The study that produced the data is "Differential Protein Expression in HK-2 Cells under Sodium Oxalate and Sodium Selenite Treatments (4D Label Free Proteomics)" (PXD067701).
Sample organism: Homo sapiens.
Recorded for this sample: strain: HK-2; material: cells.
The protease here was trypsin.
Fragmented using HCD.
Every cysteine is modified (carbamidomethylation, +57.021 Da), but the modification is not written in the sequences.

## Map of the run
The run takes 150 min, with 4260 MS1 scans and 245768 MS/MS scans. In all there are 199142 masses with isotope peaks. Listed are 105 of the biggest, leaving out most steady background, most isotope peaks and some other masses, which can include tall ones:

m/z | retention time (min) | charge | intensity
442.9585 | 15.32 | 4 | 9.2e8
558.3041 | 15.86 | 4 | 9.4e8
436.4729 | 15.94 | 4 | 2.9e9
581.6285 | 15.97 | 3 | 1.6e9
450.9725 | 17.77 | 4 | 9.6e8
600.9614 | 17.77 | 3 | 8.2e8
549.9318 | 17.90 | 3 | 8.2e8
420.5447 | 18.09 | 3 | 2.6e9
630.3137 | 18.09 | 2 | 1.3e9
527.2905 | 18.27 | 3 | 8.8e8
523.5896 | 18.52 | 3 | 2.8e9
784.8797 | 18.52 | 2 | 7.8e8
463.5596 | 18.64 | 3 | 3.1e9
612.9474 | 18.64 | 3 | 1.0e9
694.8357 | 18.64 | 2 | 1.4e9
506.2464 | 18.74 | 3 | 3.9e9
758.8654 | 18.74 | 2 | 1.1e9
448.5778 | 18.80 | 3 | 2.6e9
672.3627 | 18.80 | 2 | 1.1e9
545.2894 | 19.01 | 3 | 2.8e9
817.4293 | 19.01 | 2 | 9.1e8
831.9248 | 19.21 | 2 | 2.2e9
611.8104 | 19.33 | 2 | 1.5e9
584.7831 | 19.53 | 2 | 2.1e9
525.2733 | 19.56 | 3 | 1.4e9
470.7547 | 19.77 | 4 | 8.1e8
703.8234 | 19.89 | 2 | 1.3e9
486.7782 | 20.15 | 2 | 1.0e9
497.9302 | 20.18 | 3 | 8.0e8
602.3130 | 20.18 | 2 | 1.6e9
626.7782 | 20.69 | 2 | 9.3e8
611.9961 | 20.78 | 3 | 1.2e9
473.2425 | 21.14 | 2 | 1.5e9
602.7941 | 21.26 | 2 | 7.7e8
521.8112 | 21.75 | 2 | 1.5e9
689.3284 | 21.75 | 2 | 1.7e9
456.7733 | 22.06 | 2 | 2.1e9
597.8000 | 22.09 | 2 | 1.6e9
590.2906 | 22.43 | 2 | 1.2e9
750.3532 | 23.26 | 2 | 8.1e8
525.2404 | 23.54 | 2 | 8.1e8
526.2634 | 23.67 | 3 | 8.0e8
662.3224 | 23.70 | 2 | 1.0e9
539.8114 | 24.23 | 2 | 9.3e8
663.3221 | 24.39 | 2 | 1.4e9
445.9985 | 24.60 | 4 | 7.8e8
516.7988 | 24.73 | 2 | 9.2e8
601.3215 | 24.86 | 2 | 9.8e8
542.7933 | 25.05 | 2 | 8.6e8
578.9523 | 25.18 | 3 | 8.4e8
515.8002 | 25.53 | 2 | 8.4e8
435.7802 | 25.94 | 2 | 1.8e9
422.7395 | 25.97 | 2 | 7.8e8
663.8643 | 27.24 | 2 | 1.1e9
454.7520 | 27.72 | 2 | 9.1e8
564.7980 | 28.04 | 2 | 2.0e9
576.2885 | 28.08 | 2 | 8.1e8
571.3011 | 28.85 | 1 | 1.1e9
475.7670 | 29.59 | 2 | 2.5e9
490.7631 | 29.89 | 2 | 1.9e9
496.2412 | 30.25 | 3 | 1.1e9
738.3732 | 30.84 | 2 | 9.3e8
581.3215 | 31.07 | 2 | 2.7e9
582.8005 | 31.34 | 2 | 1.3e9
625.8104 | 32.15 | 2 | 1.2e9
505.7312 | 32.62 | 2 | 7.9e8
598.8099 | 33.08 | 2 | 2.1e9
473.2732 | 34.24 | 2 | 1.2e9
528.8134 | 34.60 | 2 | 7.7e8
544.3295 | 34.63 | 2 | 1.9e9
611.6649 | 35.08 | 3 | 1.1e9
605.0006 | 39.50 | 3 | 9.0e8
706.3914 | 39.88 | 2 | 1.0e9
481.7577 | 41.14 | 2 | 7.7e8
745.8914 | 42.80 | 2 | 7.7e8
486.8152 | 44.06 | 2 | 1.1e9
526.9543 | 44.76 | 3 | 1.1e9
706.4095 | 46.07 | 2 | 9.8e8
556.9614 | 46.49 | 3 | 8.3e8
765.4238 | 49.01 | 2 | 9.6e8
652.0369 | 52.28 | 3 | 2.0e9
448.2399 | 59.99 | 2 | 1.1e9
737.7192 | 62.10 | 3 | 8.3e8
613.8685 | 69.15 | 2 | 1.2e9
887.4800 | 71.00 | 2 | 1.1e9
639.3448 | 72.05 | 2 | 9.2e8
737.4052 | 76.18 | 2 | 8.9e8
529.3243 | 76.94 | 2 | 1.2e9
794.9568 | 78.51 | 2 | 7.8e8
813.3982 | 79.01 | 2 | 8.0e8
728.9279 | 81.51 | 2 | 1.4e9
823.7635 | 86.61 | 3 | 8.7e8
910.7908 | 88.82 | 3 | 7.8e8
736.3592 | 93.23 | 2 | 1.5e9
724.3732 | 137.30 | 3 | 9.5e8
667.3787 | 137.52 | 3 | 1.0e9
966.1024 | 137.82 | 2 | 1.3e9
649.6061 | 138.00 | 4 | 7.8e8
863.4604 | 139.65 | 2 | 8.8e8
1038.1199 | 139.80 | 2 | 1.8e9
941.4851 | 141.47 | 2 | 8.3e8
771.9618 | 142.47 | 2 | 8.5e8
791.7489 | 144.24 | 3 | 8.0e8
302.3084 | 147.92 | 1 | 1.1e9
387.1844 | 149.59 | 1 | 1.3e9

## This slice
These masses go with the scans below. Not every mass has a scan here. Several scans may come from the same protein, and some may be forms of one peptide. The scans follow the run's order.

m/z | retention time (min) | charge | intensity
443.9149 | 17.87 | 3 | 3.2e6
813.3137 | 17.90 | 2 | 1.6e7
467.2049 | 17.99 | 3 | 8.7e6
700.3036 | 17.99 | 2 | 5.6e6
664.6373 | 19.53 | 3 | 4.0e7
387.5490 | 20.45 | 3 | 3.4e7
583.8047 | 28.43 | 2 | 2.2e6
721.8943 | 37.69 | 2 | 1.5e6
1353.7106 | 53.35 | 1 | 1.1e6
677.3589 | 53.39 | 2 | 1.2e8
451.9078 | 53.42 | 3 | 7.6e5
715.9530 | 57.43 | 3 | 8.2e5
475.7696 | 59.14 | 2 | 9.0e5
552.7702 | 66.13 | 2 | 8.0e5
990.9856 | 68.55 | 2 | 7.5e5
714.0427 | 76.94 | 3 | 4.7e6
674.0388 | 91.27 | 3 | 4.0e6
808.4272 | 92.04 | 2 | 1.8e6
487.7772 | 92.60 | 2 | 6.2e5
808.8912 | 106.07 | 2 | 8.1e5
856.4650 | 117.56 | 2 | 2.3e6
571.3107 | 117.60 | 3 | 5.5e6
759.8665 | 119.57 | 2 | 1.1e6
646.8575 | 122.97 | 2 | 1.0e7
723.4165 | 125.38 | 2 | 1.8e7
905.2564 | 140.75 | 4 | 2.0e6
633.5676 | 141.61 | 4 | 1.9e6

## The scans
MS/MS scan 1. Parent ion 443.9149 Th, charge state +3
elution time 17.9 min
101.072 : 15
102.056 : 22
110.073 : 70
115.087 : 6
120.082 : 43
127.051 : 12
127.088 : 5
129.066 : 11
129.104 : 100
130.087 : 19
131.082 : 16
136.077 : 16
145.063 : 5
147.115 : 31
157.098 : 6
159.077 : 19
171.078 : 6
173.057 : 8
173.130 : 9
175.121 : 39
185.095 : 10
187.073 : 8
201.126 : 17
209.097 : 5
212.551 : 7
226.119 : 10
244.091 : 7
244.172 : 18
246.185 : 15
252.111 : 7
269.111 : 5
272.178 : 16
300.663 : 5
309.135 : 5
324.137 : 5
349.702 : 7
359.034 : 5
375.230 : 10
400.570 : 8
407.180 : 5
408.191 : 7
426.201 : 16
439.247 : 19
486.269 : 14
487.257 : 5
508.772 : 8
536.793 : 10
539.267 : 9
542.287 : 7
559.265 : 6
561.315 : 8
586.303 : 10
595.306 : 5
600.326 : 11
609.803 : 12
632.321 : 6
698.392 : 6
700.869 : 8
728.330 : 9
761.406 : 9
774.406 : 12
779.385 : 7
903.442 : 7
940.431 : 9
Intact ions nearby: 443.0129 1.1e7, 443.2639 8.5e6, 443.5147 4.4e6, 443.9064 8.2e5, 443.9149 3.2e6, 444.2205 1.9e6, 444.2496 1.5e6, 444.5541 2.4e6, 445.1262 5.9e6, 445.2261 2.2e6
Annotation:
- imm(H), 110.07
- a2, 131.08
- b2, 159.08
- y1, 175.12
- y6^2, 349.70
- y9^2, 486.27
- y10^2, 536.79
- b7, 632.32
- y6, 698.39
Ranking: {"SAVTTTAHLATTR": "low"}
Protein: Three-prime repair exonuclease 1 (TREX1, Q9NSU2), if the peptide is right

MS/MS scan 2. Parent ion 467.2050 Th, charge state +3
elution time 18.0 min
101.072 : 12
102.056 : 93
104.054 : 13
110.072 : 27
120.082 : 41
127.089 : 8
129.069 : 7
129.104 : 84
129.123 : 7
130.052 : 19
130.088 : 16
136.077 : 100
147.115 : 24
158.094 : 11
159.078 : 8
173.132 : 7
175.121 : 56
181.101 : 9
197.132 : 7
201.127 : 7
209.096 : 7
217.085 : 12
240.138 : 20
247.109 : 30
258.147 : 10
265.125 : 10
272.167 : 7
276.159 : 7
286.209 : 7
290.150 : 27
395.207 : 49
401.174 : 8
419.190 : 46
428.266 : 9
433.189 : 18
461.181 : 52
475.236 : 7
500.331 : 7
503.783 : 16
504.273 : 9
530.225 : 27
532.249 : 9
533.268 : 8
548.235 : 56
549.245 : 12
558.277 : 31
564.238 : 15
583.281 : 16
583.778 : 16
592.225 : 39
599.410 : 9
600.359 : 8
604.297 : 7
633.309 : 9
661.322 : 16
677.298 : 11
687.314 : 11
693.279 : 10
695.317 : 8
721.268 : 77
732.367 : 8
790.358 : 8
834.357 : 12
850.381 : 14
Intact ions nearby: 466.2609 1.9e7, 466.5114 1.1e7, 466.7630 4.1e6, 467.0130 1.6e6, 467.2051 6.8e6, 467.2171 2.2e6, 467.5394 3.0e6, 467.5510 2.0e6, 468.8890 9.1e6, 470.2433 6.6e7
Annotation:
- a1, 102.06
- imm(M), 104.05
- imm(H), 110.07
- y1-NH3, 158.09
- y1, 175.12
- b2-H2O, 209.10
- y2, 290.15
- y3-H2O, 401.17
- y3, 419.19
- b4-H2O, 461.18
- y4-H2O, 530.23
- y4, 548.24
- b5-H2O, 592.23
- y5, 661.32
- b6-H2O, 721.27
- y6, 790.36
- b7-H2O, 834.36
Ranking: {"EPDHMELEEDR": "high"}
Protein: Proton-coupled zinc antiporter SLC30A1 (SLC30A1, Q9Y6M5)

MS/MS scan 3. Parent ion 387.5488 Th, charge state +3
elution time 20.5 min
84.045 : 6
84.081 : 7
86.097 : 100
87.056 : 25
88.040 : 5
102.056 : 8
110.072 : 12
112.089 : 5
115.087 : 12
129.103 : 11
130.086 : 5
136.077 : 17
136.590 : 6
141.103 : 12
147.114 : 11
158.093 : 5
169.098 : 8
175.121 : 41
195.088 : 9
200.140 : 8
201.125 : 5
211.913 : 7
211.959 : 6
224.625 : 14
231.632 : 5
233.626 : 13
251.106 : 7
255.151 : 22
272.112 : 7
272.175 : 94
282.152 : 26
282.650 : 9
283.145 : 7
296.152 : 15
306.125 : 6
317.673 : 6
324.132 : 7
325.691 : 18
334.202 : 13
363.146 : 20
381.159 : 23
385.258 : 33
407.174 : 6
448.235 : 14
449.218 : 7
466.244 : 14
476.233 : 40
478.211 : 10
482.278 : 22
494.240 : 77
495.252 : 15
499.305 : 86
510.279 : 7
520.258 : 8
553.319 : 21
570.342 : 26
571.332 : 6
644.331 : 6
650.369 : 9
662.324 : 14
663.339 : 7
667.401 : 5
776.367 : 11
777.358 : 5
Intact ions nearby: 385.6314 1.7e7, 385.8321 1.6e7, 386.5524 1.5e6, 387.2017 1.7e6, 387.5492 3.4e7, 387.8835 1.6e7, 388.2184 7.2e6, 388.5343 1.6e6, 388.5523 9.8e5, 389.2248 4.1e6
Annotation:
- imm(E-H2O), 84.05
- imm(L/I), 86.10
- imm(N), 87.06
- a1, 102.06
- imm(H), 110.07
- imm(R-NH3), 112.09
- y2^2, 136.59
- internal PA-CO, 141.10
- y1-NH3, 158.09
- internal PA, 169.10
- y1, 175.12
- internal GH, 195.09
- y2-NH3, 255.15
- y2, 272.18
- internal PAN, 283.15
- b6^2, 296.15
- b3-H2O, 306.13
- b3, 324.13
- y6-NH3^2, 325.69
- y6^2, 334.20
- b4-H2O, 363.15
- b4, 381.16
- y3, 385.26
- a5, 466.24
- b5-H2O, 476.23
- y4-NH3, 482.28
- b5, 494.24
- y4, 499.31
- y5-NH3, 553.32
- y5, 570.34
- b7-H2O, 644.33
- y6-NH3, 650.37
- b7, 662.32
- y6, 667.40
- b8, 776.37
Ranking: {"EGHGLPANLPR": "high"}
Protein: EH domain-containing protein 2 (EHD2, Q9NZN4)

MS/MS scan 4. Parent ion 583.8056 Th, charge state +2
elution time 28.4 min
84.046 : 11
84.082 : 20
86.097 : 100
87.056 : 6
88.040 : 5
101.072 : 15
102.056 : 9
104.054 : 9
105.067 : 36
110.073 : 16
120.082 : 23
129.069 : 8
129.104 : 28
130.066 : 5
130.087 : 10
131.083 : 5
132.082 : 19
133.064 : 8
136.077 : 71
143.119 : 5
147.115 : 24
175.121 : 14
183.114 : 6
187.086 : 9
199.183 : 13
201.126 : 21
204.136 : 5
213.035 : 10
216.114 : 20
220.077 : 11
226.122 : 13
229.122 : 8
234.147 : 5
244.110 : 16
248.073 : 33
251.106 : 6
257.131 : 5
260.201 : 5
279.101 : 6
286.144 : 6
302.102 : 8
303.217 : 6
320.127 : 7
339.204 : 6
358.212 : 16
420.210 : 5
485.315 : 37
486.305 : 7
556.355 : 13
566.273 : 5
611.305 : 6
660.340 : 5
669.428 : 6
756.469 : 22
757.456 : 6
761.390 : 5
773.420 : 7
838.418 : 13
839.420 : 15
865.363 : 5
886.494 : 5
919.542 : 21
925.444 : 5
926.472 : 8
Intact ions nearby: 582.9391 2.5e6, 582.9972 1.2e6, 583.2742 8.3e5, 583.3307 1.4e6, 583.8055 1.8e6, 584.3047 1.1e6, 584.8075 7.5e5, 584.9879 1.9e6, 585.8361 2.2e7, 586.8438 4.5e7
Annotation:
- imm(Q-NH3), 84.05
- imm(K-NH3), 84.08
- imm(L/I), 86.10
- imm(Q), 101.07
- y1-H2O, 129.10
- y1-NH3, 130.09
- imm(Y), 136.08
- y1, 147.12
- internal SL-H2O, 183.11
- internal SL, 201.13
- a2, 220.08
- internal PQ, 226.12
- b2, 248.07
- internal YS, 251.11
- y2, 260.20
- y4, 485.32
- y5, 556.36
- y6, 669.43
- y7, 756.47
- y8, 919.54
Ranking: {"SCYSLAPQIK": "high"}
Protein: Argininosuccinate synthase (ASS1, P00966)

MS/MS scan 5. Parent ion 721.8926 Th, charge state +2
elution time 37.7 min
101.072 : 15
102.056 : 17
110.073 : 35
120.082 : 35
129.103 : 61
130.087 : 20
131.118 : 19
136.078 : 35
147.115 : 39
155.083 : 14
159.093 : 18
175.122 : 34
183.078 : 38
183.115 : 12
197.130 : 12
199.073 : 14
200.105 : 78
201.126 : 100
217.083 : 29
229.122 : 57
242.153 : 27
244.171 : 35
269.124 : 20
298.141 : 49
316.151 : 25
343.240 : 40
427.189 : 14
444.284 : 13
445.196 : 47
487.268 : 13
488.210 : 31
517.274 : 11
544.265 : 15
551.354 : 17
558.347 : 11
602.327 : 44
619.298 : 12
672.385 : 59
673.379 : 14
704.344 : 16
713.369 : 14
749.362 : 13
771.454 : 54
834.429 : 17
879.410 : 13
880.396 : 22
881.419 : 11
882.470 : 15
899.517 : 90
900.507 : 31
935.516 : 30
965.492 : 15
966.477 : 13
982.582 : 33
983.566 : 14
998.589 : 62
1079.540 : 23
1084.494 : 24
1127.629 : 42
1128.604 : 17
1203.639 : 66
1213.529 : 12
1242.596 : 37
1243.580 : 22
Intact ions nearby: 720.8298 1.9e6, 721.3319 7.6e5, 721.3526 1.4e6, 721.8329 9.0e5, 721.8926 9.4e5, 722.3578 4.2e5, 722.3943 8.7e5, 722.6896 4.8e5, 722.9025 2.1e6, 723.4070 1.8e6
Annotation:
- imm(Q), 101.07
- imm(E), 102.06
- y1, 175.12
- b2-H2O, 199.07
- b2, 217.08
- b3-H2O, 298.14
- b3, 316.15
- b4-H2O, 427.19
- b4, 445.20
- b5, 544.27
- y5, 558.35
- y6, 672.39
- precursor-NH3^2, 713.37
- y7, 771.45
- y8-NH3, 882.47
- y8, 899.52
- y9, 998.59
- y10, 1127.63
Ranking: {"DTVEVQVNGNLVR": "high"}
Protein: Proton-coupled zinc antiporter SLC30A1 (SLC30A1, Q9Y6M5)

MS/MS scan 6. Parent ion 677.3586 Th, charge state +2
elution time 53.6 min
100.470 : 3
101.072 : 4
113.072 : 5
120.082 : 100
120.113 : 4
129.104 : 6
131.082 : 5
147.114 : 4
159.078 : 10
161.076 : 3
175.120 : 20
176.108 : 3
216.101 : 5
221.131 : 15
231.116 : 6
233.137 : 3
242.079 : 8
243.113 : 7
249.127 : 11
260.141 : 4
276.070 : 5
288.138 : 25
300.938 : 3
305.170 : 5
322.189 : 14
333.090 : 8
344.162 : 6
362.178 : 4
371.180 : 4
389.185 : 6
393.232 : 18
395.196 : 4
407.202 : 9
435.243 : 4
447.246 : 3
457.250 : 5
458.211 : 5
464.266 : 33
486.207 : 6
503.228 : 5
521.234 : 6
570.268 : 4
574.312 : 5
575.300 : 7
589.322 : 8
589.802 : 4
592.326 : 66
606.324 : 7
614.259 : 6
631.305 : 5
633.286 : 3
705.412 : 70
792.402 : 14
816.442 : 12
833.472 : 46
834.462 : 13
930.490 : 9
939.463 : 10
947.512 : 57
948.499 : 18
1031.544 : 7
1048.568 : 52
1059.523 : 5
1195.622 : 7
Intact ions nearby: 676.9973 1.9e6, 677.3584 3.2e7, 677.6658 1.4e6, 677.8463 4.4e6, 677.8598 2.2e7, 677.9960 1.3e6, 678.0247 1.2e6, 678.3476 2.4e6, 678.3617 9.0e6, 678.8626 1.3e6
Annotation:
- imm(Q), 101.07
- imm(F), 120.08
- a2, 131.08
- b2, 159.08
- y1, 175.12
- internal TN, 216.10
- internal TF-CO, 221.13
- internal TF-H2O, 231.12
- internal TF, 249.13
- b3-H2O, 288.14
- y2, 322.19
- internal TNQ, 344.16
- b4-H2O, 389.19
- y3, 393.23
- b4, 407.20
- y4-NH3, 447.25
- y4, 464.27
- b5-H2O, 503.23
- b5, 521.23
- y5-NH3, 575.30
- y10-H2O^2, 589.32
- y10-NH3^2, 589.80
- y5, 592.33
- y6, 705.41
- y7-NH3, 816.44
- y7, 833.47
- y8-NH3, 930.49
- y8, 947.51
- y9-NH3, 1031.54
- y9, 1048.57
- y10, 1195.62
Ranking: {"GTFTNQIQAAFR": "high"}
Protein: Small ribosomal subunit protein uS2 (RPSA, P08865)

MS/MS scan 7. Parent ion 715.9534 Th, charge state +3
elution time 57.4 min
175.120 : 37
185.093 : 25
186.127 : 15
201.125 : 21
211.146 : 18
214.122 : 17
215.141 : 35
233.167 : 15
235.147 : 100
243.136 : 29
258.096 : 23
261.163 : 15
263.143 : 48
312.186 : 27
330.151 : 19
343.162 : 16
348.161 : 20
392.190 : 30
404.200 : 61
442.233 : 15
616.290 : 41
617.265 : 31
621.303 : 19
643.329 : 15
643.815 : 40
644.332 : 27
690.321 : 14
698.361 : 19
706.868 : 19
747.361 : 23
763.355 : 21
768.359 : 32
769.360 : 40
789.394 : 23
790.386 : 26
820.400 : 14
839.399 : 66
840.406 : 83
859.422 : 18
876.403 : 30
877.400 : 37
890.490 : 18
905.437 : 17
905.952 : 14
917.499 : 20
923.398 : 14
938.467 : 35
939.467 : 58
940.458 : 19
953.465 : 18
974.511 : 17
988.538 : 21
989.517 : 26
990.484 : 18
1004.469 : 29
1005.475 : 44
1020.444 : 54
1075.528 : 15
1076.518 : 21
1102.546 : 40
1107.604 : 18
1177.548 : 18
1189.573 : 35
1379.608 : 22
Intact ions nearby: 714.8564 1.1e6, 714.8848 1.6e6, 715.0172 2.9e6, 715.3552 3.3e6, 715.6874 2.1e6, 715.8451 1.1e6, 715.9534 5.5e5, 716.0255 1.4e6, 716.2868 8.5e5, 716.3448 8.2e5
Annotation:
- y3, 404.20
- y10^2, 617.27
- y6, 763.36
- y8, 1020.44
Ranking: {"GCSEGDFCVNPCFPDPCK": "low"}
Protein: Proton-coupled zinc antiporter SLC30A1 (SLC30A1, Q9Y6M5), if the peptide is right

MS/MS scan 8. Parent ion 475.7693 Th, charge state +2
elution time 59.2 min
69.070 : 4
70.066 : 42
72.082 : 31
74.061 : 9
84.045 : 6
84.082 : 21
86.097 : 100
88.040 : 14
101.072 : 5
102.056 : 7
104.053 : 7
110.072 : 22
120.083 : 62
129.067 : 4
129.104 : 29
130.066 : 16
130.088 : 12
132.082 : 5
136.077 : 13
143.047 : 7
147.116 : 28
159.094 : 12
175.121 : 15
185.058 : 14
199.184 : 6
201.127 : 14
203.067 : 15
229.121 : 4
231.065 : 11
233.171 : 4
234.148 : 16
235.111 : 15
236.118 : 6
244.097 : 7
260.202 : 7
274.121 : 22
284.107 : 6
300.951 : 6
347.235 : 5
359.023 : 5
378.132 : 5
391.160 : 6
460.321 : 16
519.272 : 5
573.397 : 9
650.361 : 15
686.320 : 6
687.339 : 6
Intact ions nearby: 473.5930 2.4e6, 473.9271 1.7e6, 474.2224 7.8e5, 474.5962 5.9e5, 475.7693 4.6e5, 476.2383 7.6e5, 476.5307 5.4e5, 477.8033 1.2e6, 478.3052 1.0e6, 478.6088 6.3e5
Annotation:
- imm(K-NH3), 84.08
- imm(L/I), 86.10
- a1, 88.04
- imm(F), 120.08
- y1-H2O, 129.10
- y1-NH3, 130.09
- y1, 147.12
- a2, 203.07
- b2, 231.07
- y2, 234.15
- y3, 347.24
- b3, 378.13
- y4, 460.32
- y5, 573.40
Ranking: {"DDFILISK": "fairly high"}
Protein: TBC1 domain family member 5 (TBC1D5, Q92609)

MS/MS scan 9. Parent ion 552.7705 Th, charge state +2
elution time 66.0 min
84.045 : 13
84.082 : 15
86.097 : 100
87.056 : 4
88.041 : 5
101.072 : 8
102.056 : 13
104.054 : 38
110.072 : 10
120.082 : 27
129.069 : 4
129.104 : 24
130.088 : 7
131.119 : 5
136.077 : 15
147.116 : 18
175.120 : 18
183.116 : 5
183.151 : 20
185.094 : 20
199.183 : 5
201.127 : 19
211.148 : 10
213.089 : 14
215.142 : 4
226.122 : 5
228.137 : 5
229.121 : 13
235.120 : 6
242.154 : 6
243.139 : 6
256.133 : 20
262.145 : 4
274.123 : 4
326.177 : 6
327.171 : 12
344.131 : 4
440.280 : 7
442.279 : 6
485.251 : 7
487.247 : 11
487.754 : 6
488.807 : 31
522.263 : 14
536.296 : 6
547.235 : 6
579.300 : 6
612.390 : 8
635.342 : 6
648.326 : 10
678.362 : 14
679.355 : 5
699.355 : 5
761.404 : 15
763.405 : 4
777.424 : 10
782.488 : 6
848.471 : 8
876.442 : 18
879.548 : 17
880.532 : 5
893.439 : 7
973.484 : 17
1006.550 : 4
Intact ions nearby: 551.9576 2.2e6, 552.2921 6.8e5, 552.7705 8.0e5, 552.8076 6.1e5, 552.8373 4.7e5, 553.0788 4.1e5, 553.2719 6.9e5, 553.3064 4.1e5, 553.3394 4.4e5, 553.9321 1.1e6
Annotation:
- imm(L/I), 86.10
- imm(D), 88.04
- imm(M), 104.05
- imm(F), 120.08
- imm(Y), 136.08
- y1, 175.12
- b3, 344.13
- y3, 485.25
- y7^2, 487.25
- y4, 648.33
- y5, 761.40
- y6, 876.44
- y7, 973.48
Ranking: {"MPDLYFYR": "high"}
Protein: Small ribosomal subunit protein uS2 (RPSA, P08865) (or a close relative)

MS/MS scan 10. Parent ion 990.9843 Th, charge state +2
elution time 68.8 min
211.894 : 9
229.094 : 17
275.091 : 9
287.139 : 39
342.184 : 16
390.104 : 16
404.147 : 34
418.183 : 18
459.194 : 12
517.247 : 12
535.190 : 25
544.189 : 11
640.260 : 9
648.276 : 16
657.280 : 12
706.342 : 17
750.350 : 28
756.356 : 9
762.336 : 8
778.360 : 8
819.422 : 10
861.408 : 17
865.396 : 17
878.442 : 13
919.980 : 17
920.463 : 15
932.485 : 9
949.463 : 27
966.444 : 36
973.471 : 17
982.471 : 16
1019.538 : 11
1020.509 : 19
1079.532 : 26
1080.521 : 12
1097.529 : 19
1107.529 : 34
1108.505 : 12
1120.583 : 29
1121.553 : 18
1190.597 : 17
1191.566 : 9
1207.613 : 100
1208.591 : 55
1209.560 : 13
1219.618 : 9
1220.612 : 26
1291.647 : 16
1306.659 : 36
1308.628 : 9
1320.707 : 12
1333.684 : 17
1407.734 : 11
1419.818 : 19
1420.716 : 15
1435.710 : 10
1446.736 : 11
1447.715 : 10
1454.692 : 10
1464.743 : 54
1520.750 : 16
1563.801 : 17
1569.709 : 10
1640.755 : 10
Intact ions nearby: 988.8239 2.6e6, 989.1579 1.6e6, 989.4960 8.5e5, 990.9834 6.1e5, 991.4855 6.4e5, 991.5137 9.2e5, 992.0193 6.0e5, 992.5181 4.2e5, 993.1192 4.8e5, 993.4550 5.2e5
Annotation: nothing assigned
Ranking: not identified

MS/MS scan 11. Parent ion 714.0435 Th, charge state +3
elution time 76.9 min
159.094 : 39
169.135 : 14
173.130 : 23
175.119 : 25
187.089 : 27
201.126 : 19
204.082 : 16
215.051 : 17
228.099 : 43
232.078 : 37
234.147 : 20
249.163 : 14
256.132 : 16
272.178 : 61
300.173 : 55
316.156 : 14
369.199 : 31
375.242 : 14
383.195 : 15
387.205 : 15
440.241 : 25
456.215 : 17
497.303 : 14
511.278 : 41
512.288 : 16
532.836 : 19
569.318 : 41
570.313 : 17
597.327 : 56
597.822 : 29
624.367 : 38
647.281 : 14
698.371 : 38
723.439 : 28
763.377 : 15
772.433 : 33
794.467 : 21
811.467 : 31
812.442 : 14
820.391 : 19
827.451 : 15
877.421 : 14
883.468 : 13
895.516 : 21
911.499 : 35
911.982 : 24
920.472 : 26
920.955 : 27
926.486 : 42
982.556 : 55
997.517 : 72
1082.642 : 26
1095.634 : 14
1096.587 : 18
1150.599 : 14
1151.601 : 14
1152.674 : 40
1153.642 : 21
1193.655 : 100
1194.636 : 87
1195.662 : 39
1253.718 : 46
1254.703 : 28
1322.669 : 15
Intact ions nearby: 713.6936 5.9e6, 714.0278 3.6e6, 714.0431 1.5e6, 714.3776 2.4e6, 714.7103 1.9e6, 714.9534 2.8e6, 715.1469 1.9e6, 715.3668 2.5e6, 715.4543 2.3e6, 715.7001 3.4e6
Annotation:
- y1, 175.12
- a2, 204.08
- b2, 232.08
- internal SPA, 256.13
- y3, 369.20
- y4, 440.24
- internal PAASE, 456.22
- y5, 511.28
- y6, 624.37
- y7, 723.44
- y8, 794.47
- y17^2, 827.45
- y9, 895.52
- y19^2, 911.50
- y10, 982.56
- y11, 1095.63
- y12, 1152.67
- y13, 1253.72
Ranking: {"ACSPAASEITGLSTAVLAAHGR": "high"}
Protein: Three-prime repair exonuclease 1 (TREX1, Q9NSU2)
Another precursor seems to contribute: LWSLDSDEPVADIEGHTVR/3 at m/z 713.69, with b2 300.17, b3 387.21, y5 569.32, y9 997.52, y10 1096.59

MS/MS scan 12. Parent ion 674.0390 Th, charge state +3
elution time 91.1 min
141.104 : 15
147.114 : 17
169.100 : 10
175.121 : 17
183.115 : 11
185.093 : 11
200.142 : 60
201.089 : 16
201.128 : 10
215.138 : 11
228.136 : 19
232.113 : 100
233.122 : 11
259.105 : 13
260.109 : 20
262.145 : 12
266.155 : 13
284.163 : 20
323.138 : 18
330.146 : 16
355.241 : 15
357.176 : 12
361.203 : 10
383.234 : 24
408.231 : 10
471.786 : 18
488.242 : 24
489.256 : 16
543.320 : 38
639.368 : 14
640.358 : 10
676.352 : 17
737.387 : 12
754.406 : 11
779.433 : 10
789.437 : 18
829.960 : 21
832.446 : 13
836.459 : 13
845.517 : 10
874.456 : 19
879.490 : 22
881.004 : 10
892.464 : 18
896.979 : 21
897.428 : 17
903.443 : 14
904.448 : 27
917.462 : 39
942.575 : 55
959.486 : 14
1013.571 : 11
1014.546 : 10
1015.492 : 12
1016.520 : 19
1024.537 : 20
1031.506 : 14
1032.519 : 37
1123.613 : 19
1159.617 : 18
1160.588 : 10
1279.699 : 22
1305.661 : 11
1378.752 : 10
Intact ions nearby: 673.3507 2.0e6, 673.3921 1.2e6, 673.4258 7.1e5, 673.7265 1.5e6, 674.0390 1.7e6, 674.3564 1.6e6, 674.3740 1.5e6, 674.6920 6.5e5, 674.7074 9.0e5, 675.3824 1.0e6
Annotation:
- y1, 147.11
- a2, 232.11
- b2, 260.11
- internal VPS-H2O, 266.16
- internal VPS, 284.16
- internal VPSV, 383.23
- y5, 543.32
- y13^2, 640.36
- y8, 836.46
- b9-H2O, 879.49
- y18^2, 881.00
- y10, 1024.54
- y11, 1123.61
- y13, 1279.70
- y14, 1378.75
Ranking: {"CVPSVVVGVVGMGHVPGIEK": "fairly high"}
Protein: TraB domain-containing protein (TRABD, Q9H4I3)

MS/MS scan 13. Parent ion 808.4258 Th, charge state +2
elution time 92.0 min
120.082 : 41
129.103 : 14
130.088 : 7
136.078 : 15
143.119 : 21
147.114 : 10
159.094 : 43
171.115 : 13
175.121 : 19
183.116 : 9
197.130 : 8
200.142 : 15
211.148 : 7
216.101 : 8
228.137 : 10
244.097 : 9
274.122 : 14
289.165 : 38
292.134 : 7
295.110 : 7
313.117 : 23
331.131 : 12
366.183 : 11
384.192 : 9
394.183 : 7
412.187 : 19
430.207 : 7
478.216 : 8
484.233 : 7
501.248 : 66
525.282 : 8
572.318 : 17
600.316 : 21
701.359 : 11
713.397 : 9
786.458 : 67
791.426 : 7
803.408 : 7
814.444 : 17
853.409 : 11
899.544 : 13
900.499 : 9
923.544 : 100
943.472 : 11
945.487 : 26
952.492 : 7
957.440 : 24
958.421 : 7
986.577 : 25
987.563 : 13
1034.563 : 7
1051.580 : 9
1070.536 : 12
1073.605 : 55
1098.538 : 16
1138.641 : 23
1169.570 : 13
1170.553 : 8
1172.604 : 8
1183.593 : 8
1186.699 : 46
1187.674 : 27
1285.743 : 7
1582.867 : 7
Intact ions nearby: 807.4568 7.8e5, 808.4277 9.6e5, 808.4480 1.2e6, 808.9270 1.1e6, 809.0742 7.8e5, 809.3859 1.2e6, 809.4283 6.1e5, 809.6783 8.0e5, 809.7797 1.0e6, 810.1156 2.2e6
Annotation:
- imm(F), 120.08
- imm(W), 159.09
- y1, 175.12
- b3-H2O, 274.12
- y2, 289.17
- b3, 292.13
- b4, 478.22
- y4, 501.25
- y5, 600.32
- y6, 713.40
- y8, 923.54
- y9-NH3, 1034.56
- y9, 1051.58
- y10, 1138.64
Ranking: {"GSFWSQPLLVPDNR": "high"}
Protein: EH domain-containing protein 2 (EHD2, Q9NZN4)

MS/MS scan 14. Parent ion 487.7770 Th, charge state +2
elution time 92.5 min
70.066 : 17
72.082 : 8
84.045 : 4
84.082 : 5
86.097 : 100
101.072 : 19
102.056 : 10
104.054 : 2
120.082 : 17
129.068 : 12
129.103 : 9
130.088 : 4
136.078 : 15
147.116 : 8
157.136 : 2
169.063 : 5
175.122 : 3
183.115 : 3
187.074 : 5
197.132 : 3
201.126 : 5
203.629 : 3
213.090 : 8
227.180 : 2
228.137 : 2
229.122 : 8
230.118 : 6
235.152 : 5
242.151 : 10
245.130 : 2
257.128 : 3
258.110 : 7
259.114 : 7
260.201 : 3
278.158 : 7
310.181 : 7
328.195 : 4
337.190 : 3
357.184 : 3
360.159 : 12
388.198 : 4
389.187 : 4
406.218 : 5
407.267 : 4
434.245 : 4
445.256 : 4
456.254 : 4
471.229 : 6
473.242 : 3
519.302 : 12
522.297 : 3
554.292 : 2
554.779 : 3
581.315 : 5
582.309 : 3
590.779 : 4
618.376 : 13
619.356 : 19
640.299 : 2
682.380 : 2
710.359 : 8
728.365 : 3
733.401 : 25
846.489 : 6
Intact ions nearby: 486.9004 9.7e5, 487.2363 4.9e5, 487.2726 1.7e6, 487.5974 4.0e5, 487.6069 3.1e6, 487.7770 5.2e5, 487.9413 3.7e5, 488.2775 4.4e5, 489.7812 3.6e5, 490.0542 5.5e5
Annotation:
- imm(V), 72.08
- imm(Q-NH3), 84.05
- imm(K-NH3), 84.08
- imm(L/I), 86.10
- a2, 101.07
- imm(M), 104.05
- b2, 129.07
- y1-H2O, 129.10
- y1-NH3, 130.09
- y1, 147.12
- internal LD-CO, 201.13
- internal LD, 229.12
- b3, 242.15
- y2, 278.16
- internal LDV, 328.20
- b4, 357.18
- y3-NH3, 389.19
- y3, 406.22
- b5, 456.25
- y4, 519.30
- y5, 618.38
- y6, 733.40
- y7, 846.49
Ranking: {"GALDVLQMK": "high"}
Protein: Small ribosomal subunit protein uS2 (RPSA, P08865) (or a close relative)

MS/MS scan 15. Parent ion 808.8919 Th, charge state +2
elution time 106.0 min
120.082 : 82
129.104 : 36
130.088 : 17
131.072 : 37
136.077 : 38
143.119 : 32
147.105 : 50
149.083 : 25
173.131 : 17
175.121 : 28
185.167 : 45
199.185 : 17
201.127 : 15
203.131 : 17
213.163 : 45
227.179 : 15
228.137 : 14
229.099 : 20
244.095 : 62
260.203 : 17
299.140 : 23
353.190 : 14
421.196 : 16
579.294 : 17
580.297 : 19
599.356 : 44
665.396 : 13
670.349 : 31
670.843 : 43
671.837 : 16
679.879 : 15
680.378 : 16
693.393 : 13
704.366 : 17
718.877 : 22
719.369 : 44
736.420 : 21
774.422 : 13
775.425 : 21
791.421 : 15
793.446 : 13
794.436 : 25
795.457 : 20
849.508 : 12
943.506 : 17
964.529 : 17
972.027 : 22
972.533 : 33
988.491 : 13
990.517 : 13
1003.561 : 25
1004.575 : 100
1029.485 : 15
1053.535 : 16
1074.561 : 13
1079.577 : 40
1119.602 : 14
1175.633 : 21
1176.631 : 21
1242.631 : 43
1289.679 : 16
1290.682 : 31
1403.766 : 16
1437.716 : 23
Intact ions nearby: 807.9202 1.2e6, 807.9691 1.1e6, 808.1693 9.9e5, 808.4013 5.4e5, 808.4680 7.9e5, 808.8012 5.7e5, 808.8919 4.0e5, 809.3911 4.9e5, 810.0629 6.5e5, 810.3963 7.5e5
Annotation: nothing assigned
Ranking: no peptide assigned

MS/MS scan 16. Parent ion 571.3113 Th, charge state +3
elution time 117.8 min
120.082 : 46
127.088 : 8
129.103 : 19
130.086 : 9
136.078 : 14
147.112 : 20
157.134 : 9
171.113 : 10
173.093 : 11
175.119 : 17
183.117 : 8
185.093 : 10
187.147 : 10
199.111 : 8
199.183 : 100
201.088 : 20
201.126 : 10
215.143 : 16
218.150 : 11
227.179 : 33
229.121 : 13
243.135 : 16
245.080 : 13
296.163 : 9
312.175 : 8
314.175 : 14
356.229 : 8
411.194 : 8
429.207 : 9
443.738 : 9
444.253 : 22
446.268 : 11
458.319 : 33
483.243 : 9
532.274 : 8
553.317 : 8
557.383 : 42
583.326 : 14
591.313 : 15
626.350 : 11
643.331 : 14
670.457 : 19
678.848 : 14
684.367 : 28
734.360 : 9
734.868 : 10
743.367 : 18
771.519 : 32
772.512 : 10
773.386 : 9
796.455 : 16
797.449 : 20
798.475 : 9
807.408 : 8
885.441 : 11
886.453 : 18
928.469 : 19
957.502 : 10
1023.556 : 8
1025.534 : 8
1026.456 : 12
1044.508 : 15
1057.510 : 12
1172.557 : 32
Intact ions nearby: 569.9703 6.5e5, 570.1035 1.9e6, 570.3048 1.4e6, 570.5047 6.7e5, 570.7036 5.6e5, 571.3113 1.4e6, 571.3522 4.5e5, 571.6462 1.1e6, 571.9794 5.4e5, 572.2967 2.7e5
Annotation:
- y1-H2O, 129.10
- y1-NH3, 130.09
- y1, 147.11
- a2, 199.18
- y2-NH3, 201.13
- y2, 218.15
- b2, 227.18
- y4, 446.27
- internal MLTH, 483.24
- y5, 583.33
- y11^2, 643.33
- y12^2, 678.85
- y6, 684.37
- y13-H2O^2, 734.36
- y13-H2O^2 isotope, 734.87
- y13^2, 743.37
- y7, 797.45
- y10, 1172.56
Ranking: {"LLEALDEMLTHDIAK": "high"}
Protein: EH domain-containing protein 2 (EHD2, Q9NZN4)

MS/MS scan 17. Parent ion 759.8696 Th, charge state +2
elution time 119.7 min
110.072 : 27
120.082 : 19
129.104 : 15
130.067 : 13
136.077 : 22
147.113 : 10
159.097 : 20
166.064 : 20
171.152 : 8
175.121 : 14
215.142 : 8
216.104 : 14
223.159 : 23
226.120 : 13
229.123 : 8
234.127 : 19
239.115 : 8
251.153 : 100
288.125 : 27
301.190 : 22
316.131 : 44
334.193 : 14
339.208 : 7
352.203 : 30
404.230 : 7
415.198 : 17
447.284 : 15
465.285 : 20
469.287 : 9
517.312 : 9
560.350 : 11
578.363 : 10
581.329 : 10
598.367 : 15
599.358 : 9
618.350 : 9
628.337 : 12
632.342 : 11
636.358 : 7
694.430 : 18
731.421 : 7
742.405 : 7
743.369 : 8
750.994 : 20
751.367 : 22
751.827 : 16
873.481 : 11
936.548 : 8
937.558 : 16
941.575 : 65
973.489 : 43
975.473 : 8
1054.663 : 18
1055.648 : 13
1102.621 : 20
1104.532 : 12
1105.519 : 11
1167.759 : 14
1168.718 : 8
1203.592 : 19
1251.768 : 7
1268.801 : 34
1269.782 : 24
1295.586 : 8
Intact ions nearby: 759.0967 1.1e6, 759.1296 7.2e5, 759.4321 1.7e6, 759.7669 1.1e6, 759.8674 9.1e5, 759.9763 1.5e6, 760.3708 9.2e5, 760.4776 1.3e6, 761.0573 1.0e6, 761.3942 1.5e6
Annotation:
- imm(F), 120.08
- imm(Y), 136.08
- y1, 175.12
- b2, 316.13
- b3, 415.20
- y7, 973.49
- y8, 1104.53
- y9, 1203.59
Ranking: {"WEVMPDLYFYR": "medium"}
Protein: Small ribosomal subunit protein uS2 (RPSA, P08865) (or a close relative), if the peptide is right

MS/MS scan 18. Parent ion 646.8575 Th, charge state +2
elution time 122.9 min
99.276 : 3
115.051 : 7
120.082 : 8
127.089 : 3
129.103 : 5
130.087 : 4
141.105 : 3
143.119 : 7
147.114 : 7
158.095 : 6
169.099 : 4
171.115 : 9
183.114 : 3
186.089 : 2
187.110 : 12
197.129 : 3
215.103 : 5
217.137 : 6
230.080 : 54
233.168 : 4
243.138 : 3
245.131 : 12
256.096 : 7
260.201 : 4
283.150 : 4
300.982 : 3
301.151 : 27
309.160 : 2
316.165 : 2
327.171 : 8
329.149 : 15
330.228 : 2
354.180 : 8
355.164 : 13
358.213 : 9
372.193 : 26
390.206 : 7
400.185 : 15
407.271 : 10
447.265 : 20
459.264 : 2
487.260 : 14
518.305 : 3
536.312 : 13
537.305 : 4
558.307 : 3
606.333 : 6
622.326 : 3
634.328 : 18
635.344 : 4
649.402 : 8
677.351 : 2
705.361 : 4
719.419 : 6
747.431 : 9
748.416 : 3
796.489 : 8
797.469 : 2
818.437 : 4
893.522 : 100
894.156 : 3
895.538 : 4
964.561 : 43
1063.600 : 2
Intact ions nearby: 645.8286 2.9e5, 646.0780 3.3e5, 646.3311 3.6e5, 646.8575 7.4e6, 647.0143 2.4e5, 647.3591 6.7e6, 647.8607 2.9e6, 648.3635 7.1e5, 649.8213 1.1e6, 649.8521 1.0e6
Annotation:
- b2, 115.05
- imm(F), 120.08
- y1-H2O, 129.10
- y1-NH3, 130.09
- internal AP-CO, 141.11
- internal VA-CO, 143.12
- y1, 147.11
- internal AP, 169.10
- internal VA, 171.12
- internal DV-CO, 187.11
- internal DV, 215.10
- internal PF-CO, 217.14
- b3, 230.08
- internal IE, 243.14
- internal PF, 245.13
- y2, 260.20
- a4, 301.15
- b4, 329.15
- internal PFI, 358.21
- a5, 372.19
- internal FIE, 390.21
- b5, 400.19
- y3, 407.27
- y7^2, 447.27
- internal PFIE, 487.26
- y4-H2O, 518.31
- y4, 536.31
- internal PFIEF, 634.33
- y5, 649.40
- y7, 893.52
- y8, 964.56
Ranking: {"GGDVAPFIEFLK": "high"}
Protein: Protein FAM3C (FAM3C, Q92520)

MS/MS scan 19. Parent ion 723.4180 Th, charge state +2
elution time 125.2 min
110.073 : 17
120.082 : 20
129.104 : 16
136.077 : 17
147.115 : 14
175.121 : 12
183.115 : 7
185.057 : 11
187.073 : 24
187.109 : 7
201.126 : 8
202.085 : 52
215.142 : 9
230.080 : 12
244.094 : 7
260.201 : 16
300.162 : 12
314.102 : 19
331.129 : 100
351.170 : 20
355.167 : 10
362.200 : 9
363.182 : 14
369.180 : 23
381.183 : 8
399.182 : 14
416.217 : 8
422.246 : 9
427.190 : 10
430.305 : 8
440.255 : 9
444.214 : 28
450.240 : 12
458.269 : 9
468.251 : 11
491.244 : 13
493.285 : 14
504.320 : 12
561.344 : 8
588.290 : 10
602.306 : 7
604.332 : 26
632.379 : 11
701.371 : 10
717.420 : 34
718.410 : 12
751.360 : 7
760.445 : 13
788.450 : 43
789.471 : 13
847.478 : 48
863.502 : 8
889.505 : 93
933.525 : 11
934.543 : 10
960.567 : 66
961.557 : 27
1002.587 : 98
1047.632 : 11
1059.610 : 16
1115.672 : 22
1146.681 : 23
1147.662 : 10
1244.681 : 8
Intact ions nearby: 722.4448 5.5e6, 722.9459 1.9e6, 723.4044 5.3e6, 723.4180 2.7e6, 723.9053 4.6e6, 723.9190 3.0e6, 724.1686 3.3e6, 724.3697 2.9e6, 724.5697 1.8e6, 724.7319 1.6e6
Annotation:
- y1-H2O, 129.10
- y1, 147.12
- b2, 187.07
- y2, 260.20
- b3, 300.16
- b4-H2O, 369.18
- y4, 430.31
- b5-H2O, 468.25
- y5, 561.34
- y6, 632.38
- y7, 760.45
- y8, 847.48
- y9, 960.57
- y10, 1059.61
- y11, 1146.68
Ranking: {"EGLSVLSQAMAVIK": "high"}
Protein: Eukaryotic translation initiation factor 2 subunit 1 (EIF2S1, P05198)

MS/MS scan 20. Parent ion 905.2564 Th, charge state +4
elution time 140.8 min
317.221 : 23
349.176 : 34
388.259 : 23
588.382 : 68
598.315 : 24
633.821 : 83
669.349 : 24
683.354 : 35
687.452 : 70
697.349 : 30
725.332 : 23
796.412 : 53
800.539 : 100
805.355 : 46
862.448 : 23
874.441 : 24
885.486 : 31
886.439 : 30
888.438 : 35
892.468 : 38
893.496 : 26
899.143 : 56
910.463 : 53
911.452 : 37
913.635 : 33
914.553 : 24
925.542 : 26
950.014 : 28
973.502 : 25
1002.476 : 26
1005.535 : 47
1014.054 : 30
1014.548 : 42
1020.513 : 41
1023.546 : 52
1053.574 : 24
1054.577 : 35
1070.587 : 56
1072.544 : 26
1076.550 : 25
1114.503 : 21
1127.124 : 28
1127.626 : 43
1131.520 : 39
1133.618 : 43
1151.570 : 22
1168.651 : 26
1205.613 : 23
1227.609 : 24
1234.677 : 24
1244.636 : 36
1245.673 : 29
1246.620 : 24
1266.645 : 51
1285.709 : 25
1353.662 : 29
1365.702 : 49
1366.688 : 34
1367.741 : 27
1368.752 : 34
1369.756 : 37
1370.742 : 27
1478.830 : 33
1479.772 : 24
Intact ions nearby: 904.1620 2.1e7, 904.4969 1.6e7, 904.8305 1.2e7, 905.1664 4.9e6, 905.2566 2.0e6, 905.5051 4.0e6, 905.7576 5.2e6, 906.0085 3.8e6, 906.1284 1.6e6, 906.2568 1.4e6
Annotation:
- y3, 317.22
- b6^2, 349.18
- y4, 388.26
- y6, 588.38
- b11^2, 633.82
- a6, 669.35
- b12^2, 683.35
- y7, 687.45
- b6, 697.35
- b7, 796.41
- y8, 800.54
- b8, 910.46
- y9, 913.64
- y17^2, 950.01
- b17-NH3^2, 973.50
- b9-H2O, 1005.54
- y18^2, 1014.05
- y18^2 isotope, 1014.55
- b9, 1023.55
- y19^2, 1070.59
- y20^2, 1127.12
- y20^2 isotope, 1127.63
- b11, 1266.65
- b12, 1365.70
Ranking: {"VMDTHLVNIQDVILQENLEKEDQILVSLAGLK": "fairly high"}
Protein: TBC1 domain family member 5 (TBC1D5, Q92609)

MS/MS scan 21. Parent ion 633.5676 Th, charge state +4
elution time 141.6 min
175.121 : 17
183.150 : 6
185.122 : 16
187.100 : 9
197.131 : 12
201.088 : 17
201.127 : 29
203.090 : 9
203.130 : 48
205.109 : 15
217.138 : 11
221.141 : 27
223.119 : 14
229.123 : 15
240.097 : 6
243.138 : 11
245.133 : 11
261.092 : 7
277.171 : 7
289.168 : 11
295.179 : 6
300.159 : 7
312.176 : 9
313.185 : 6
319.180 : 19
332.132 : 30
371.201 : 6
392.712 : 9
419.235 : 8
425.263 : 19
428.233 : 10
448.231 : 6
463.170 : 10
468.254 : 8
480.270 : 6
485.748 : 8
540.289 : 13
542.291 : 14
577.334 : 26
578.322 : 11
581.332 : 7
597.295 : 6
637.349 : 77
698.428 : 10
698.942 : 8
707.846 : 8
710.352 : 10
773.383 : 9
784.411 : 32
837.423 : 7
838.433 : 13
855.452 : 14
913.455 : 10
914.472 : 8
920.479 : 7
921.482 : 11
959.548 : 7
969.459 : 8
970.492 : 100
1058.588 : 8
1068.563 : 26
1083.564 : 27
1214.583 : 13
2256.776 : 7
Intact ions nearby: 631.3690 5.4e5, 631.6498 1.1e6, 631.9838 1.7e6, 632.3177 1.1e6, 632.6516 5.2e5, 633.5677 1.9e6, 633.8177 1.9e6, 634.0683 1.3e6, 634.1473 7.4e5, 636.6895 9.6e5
Annotation:
- y1, 175.12
- internal AE, 201.09
- internal MI-CO, 217.14
- b4^2, 243.14
- internal MI, 245.13
- internal EM, 261.09
- internal IGE, 300.16
- y2, 312.18
- y5^2, 319.18
- internal MAE, 332.13
- y6^2, 392.71
- y3, 425.26
- b7^2, 428.23
- y7-H2O^2, 448.23
- internal MMAE, 463.17
- b4-NH3, 468.25
- y8^2, 485.75
- y4, 540.29
- y9^2, 542.29
- b5-NH3, 581.33
- y5, 637.35
- y12^2, 707.85
- y6, 784.41
- b7-NH3, 838.43
- b7, 855.45
- y7, 913.46
- b8-NH3, 969.46
- y8, 970.49
- y9, 1083.56
- y10, 1214.58
Ranking: {"QKDLLEQMMAEMIGEFPDLHR": "high"}
Protein: TraB domain-containing protein (TRABD, Q9H4I3)

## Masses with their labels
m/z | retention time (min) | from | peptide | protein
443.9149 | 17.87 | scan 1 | SAVTTTAHLATTR (uncertain) | TREX1, if the peptide is right
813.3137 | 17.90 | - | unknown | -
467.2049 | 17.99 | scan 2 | EPDHMELEEDR | SLC30A1
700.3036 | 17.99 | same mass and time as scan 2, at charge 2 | EPDHMELEEDR | SLC30A1
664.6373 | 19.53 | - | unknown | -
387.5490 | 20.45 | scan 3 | EGHGLPANLPR | EHD2
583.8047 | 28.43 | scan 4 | SCYSLAPQIK | ASS1
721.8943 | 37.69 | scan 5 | DTVEVQVNGNLVR | SLC30A1
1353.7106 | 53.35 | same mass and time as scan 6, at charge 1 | GTFTNQIQAAFR | RPSA
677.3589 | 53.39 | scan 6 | GTFTNQIQAAFR | RPSA
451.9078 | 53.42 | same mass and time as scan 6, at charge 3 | GTFTNQIQAAFR | RPSA
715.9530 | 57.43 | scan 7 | GCSEGDFCVNPCFPDPCK (uncertain) | SLC30A1, if the peptide is right
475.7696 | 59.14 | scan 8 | DDFILISK | TBC1D5
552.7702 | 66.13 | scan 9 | MPDLYFYR | RPSA (or a close relative)
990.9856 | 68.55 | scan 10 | unknown | -
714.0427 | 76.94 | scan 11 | ACSPAASEITGLSTAVLAAHGR | TREX1
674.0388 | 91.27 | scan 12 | CVPSVVVGVVGMGHVPGIEK | TRABD
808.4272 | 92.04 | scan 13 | GSFWSQPLLVPDNR | EHD2
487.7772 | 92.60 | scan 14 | GALDVLQMK | RPSA (or a close relative)
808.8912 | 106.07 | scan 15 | unknown | -
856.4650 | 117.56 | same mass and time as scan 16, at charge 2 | LLEALDEMLTHDIAK | EHD2
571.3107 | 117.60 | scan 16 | LLEALDEMLTHDIAK | EHD2
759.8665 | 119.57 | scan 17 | WEVMPDLYFYR (uncertain) | RPSA (or a close relative), if the peptide is right
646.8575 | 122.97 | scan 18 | GGDVAPFIEFLK | FAM3C
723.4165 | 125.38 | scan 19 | EGLSVLSQAMAVIK | EIF2S1
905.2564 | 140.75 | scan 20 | VMDTHLVNIQDVILQENLEKEDQILVSLAGLK | TBC1D5
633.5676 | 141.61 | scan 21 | QKDLLEQMMAEMIGEFPDLHR | TRABD

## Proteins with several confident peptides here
- Scans 2 and 5: 2 peptides of Proton-coupled zinc antiporter SLC30A1 (SLC30A1, Q9Y6M5). These scans cover residues 216-239 of its 507 residues. Scan 7 may belong here too.
- Scans 3, 13 and 16: 3 peptides of EH domain-containing protein 2 (EHD2, Q9NZN4). These scans cover residues 255-268, 378-392 and 518-528 of its 543 residues.
- Scans 6, 9 and 14: 3 peptides of Small ribosomal subunit protein uS2 (RPSA, P08865). These scans cover residues 3-11, 106-117 and 198-205 of its 295 residues. 2 of the peptides could also come from a close relative. Scan 17 may belong here too.
- Scans 8 and 20: 2 peptides of TBC1 domain family member 5 (TBC1D5, Q92609). These scans cover residues 612-643 and 713-720 of its 795 residues.
- Scans 12 and 21: 2 peptides of TraB domain-containing protein (TRABD, Q9H4I3). These scans cover residues 233-253 and 287-306 of its 376 residues.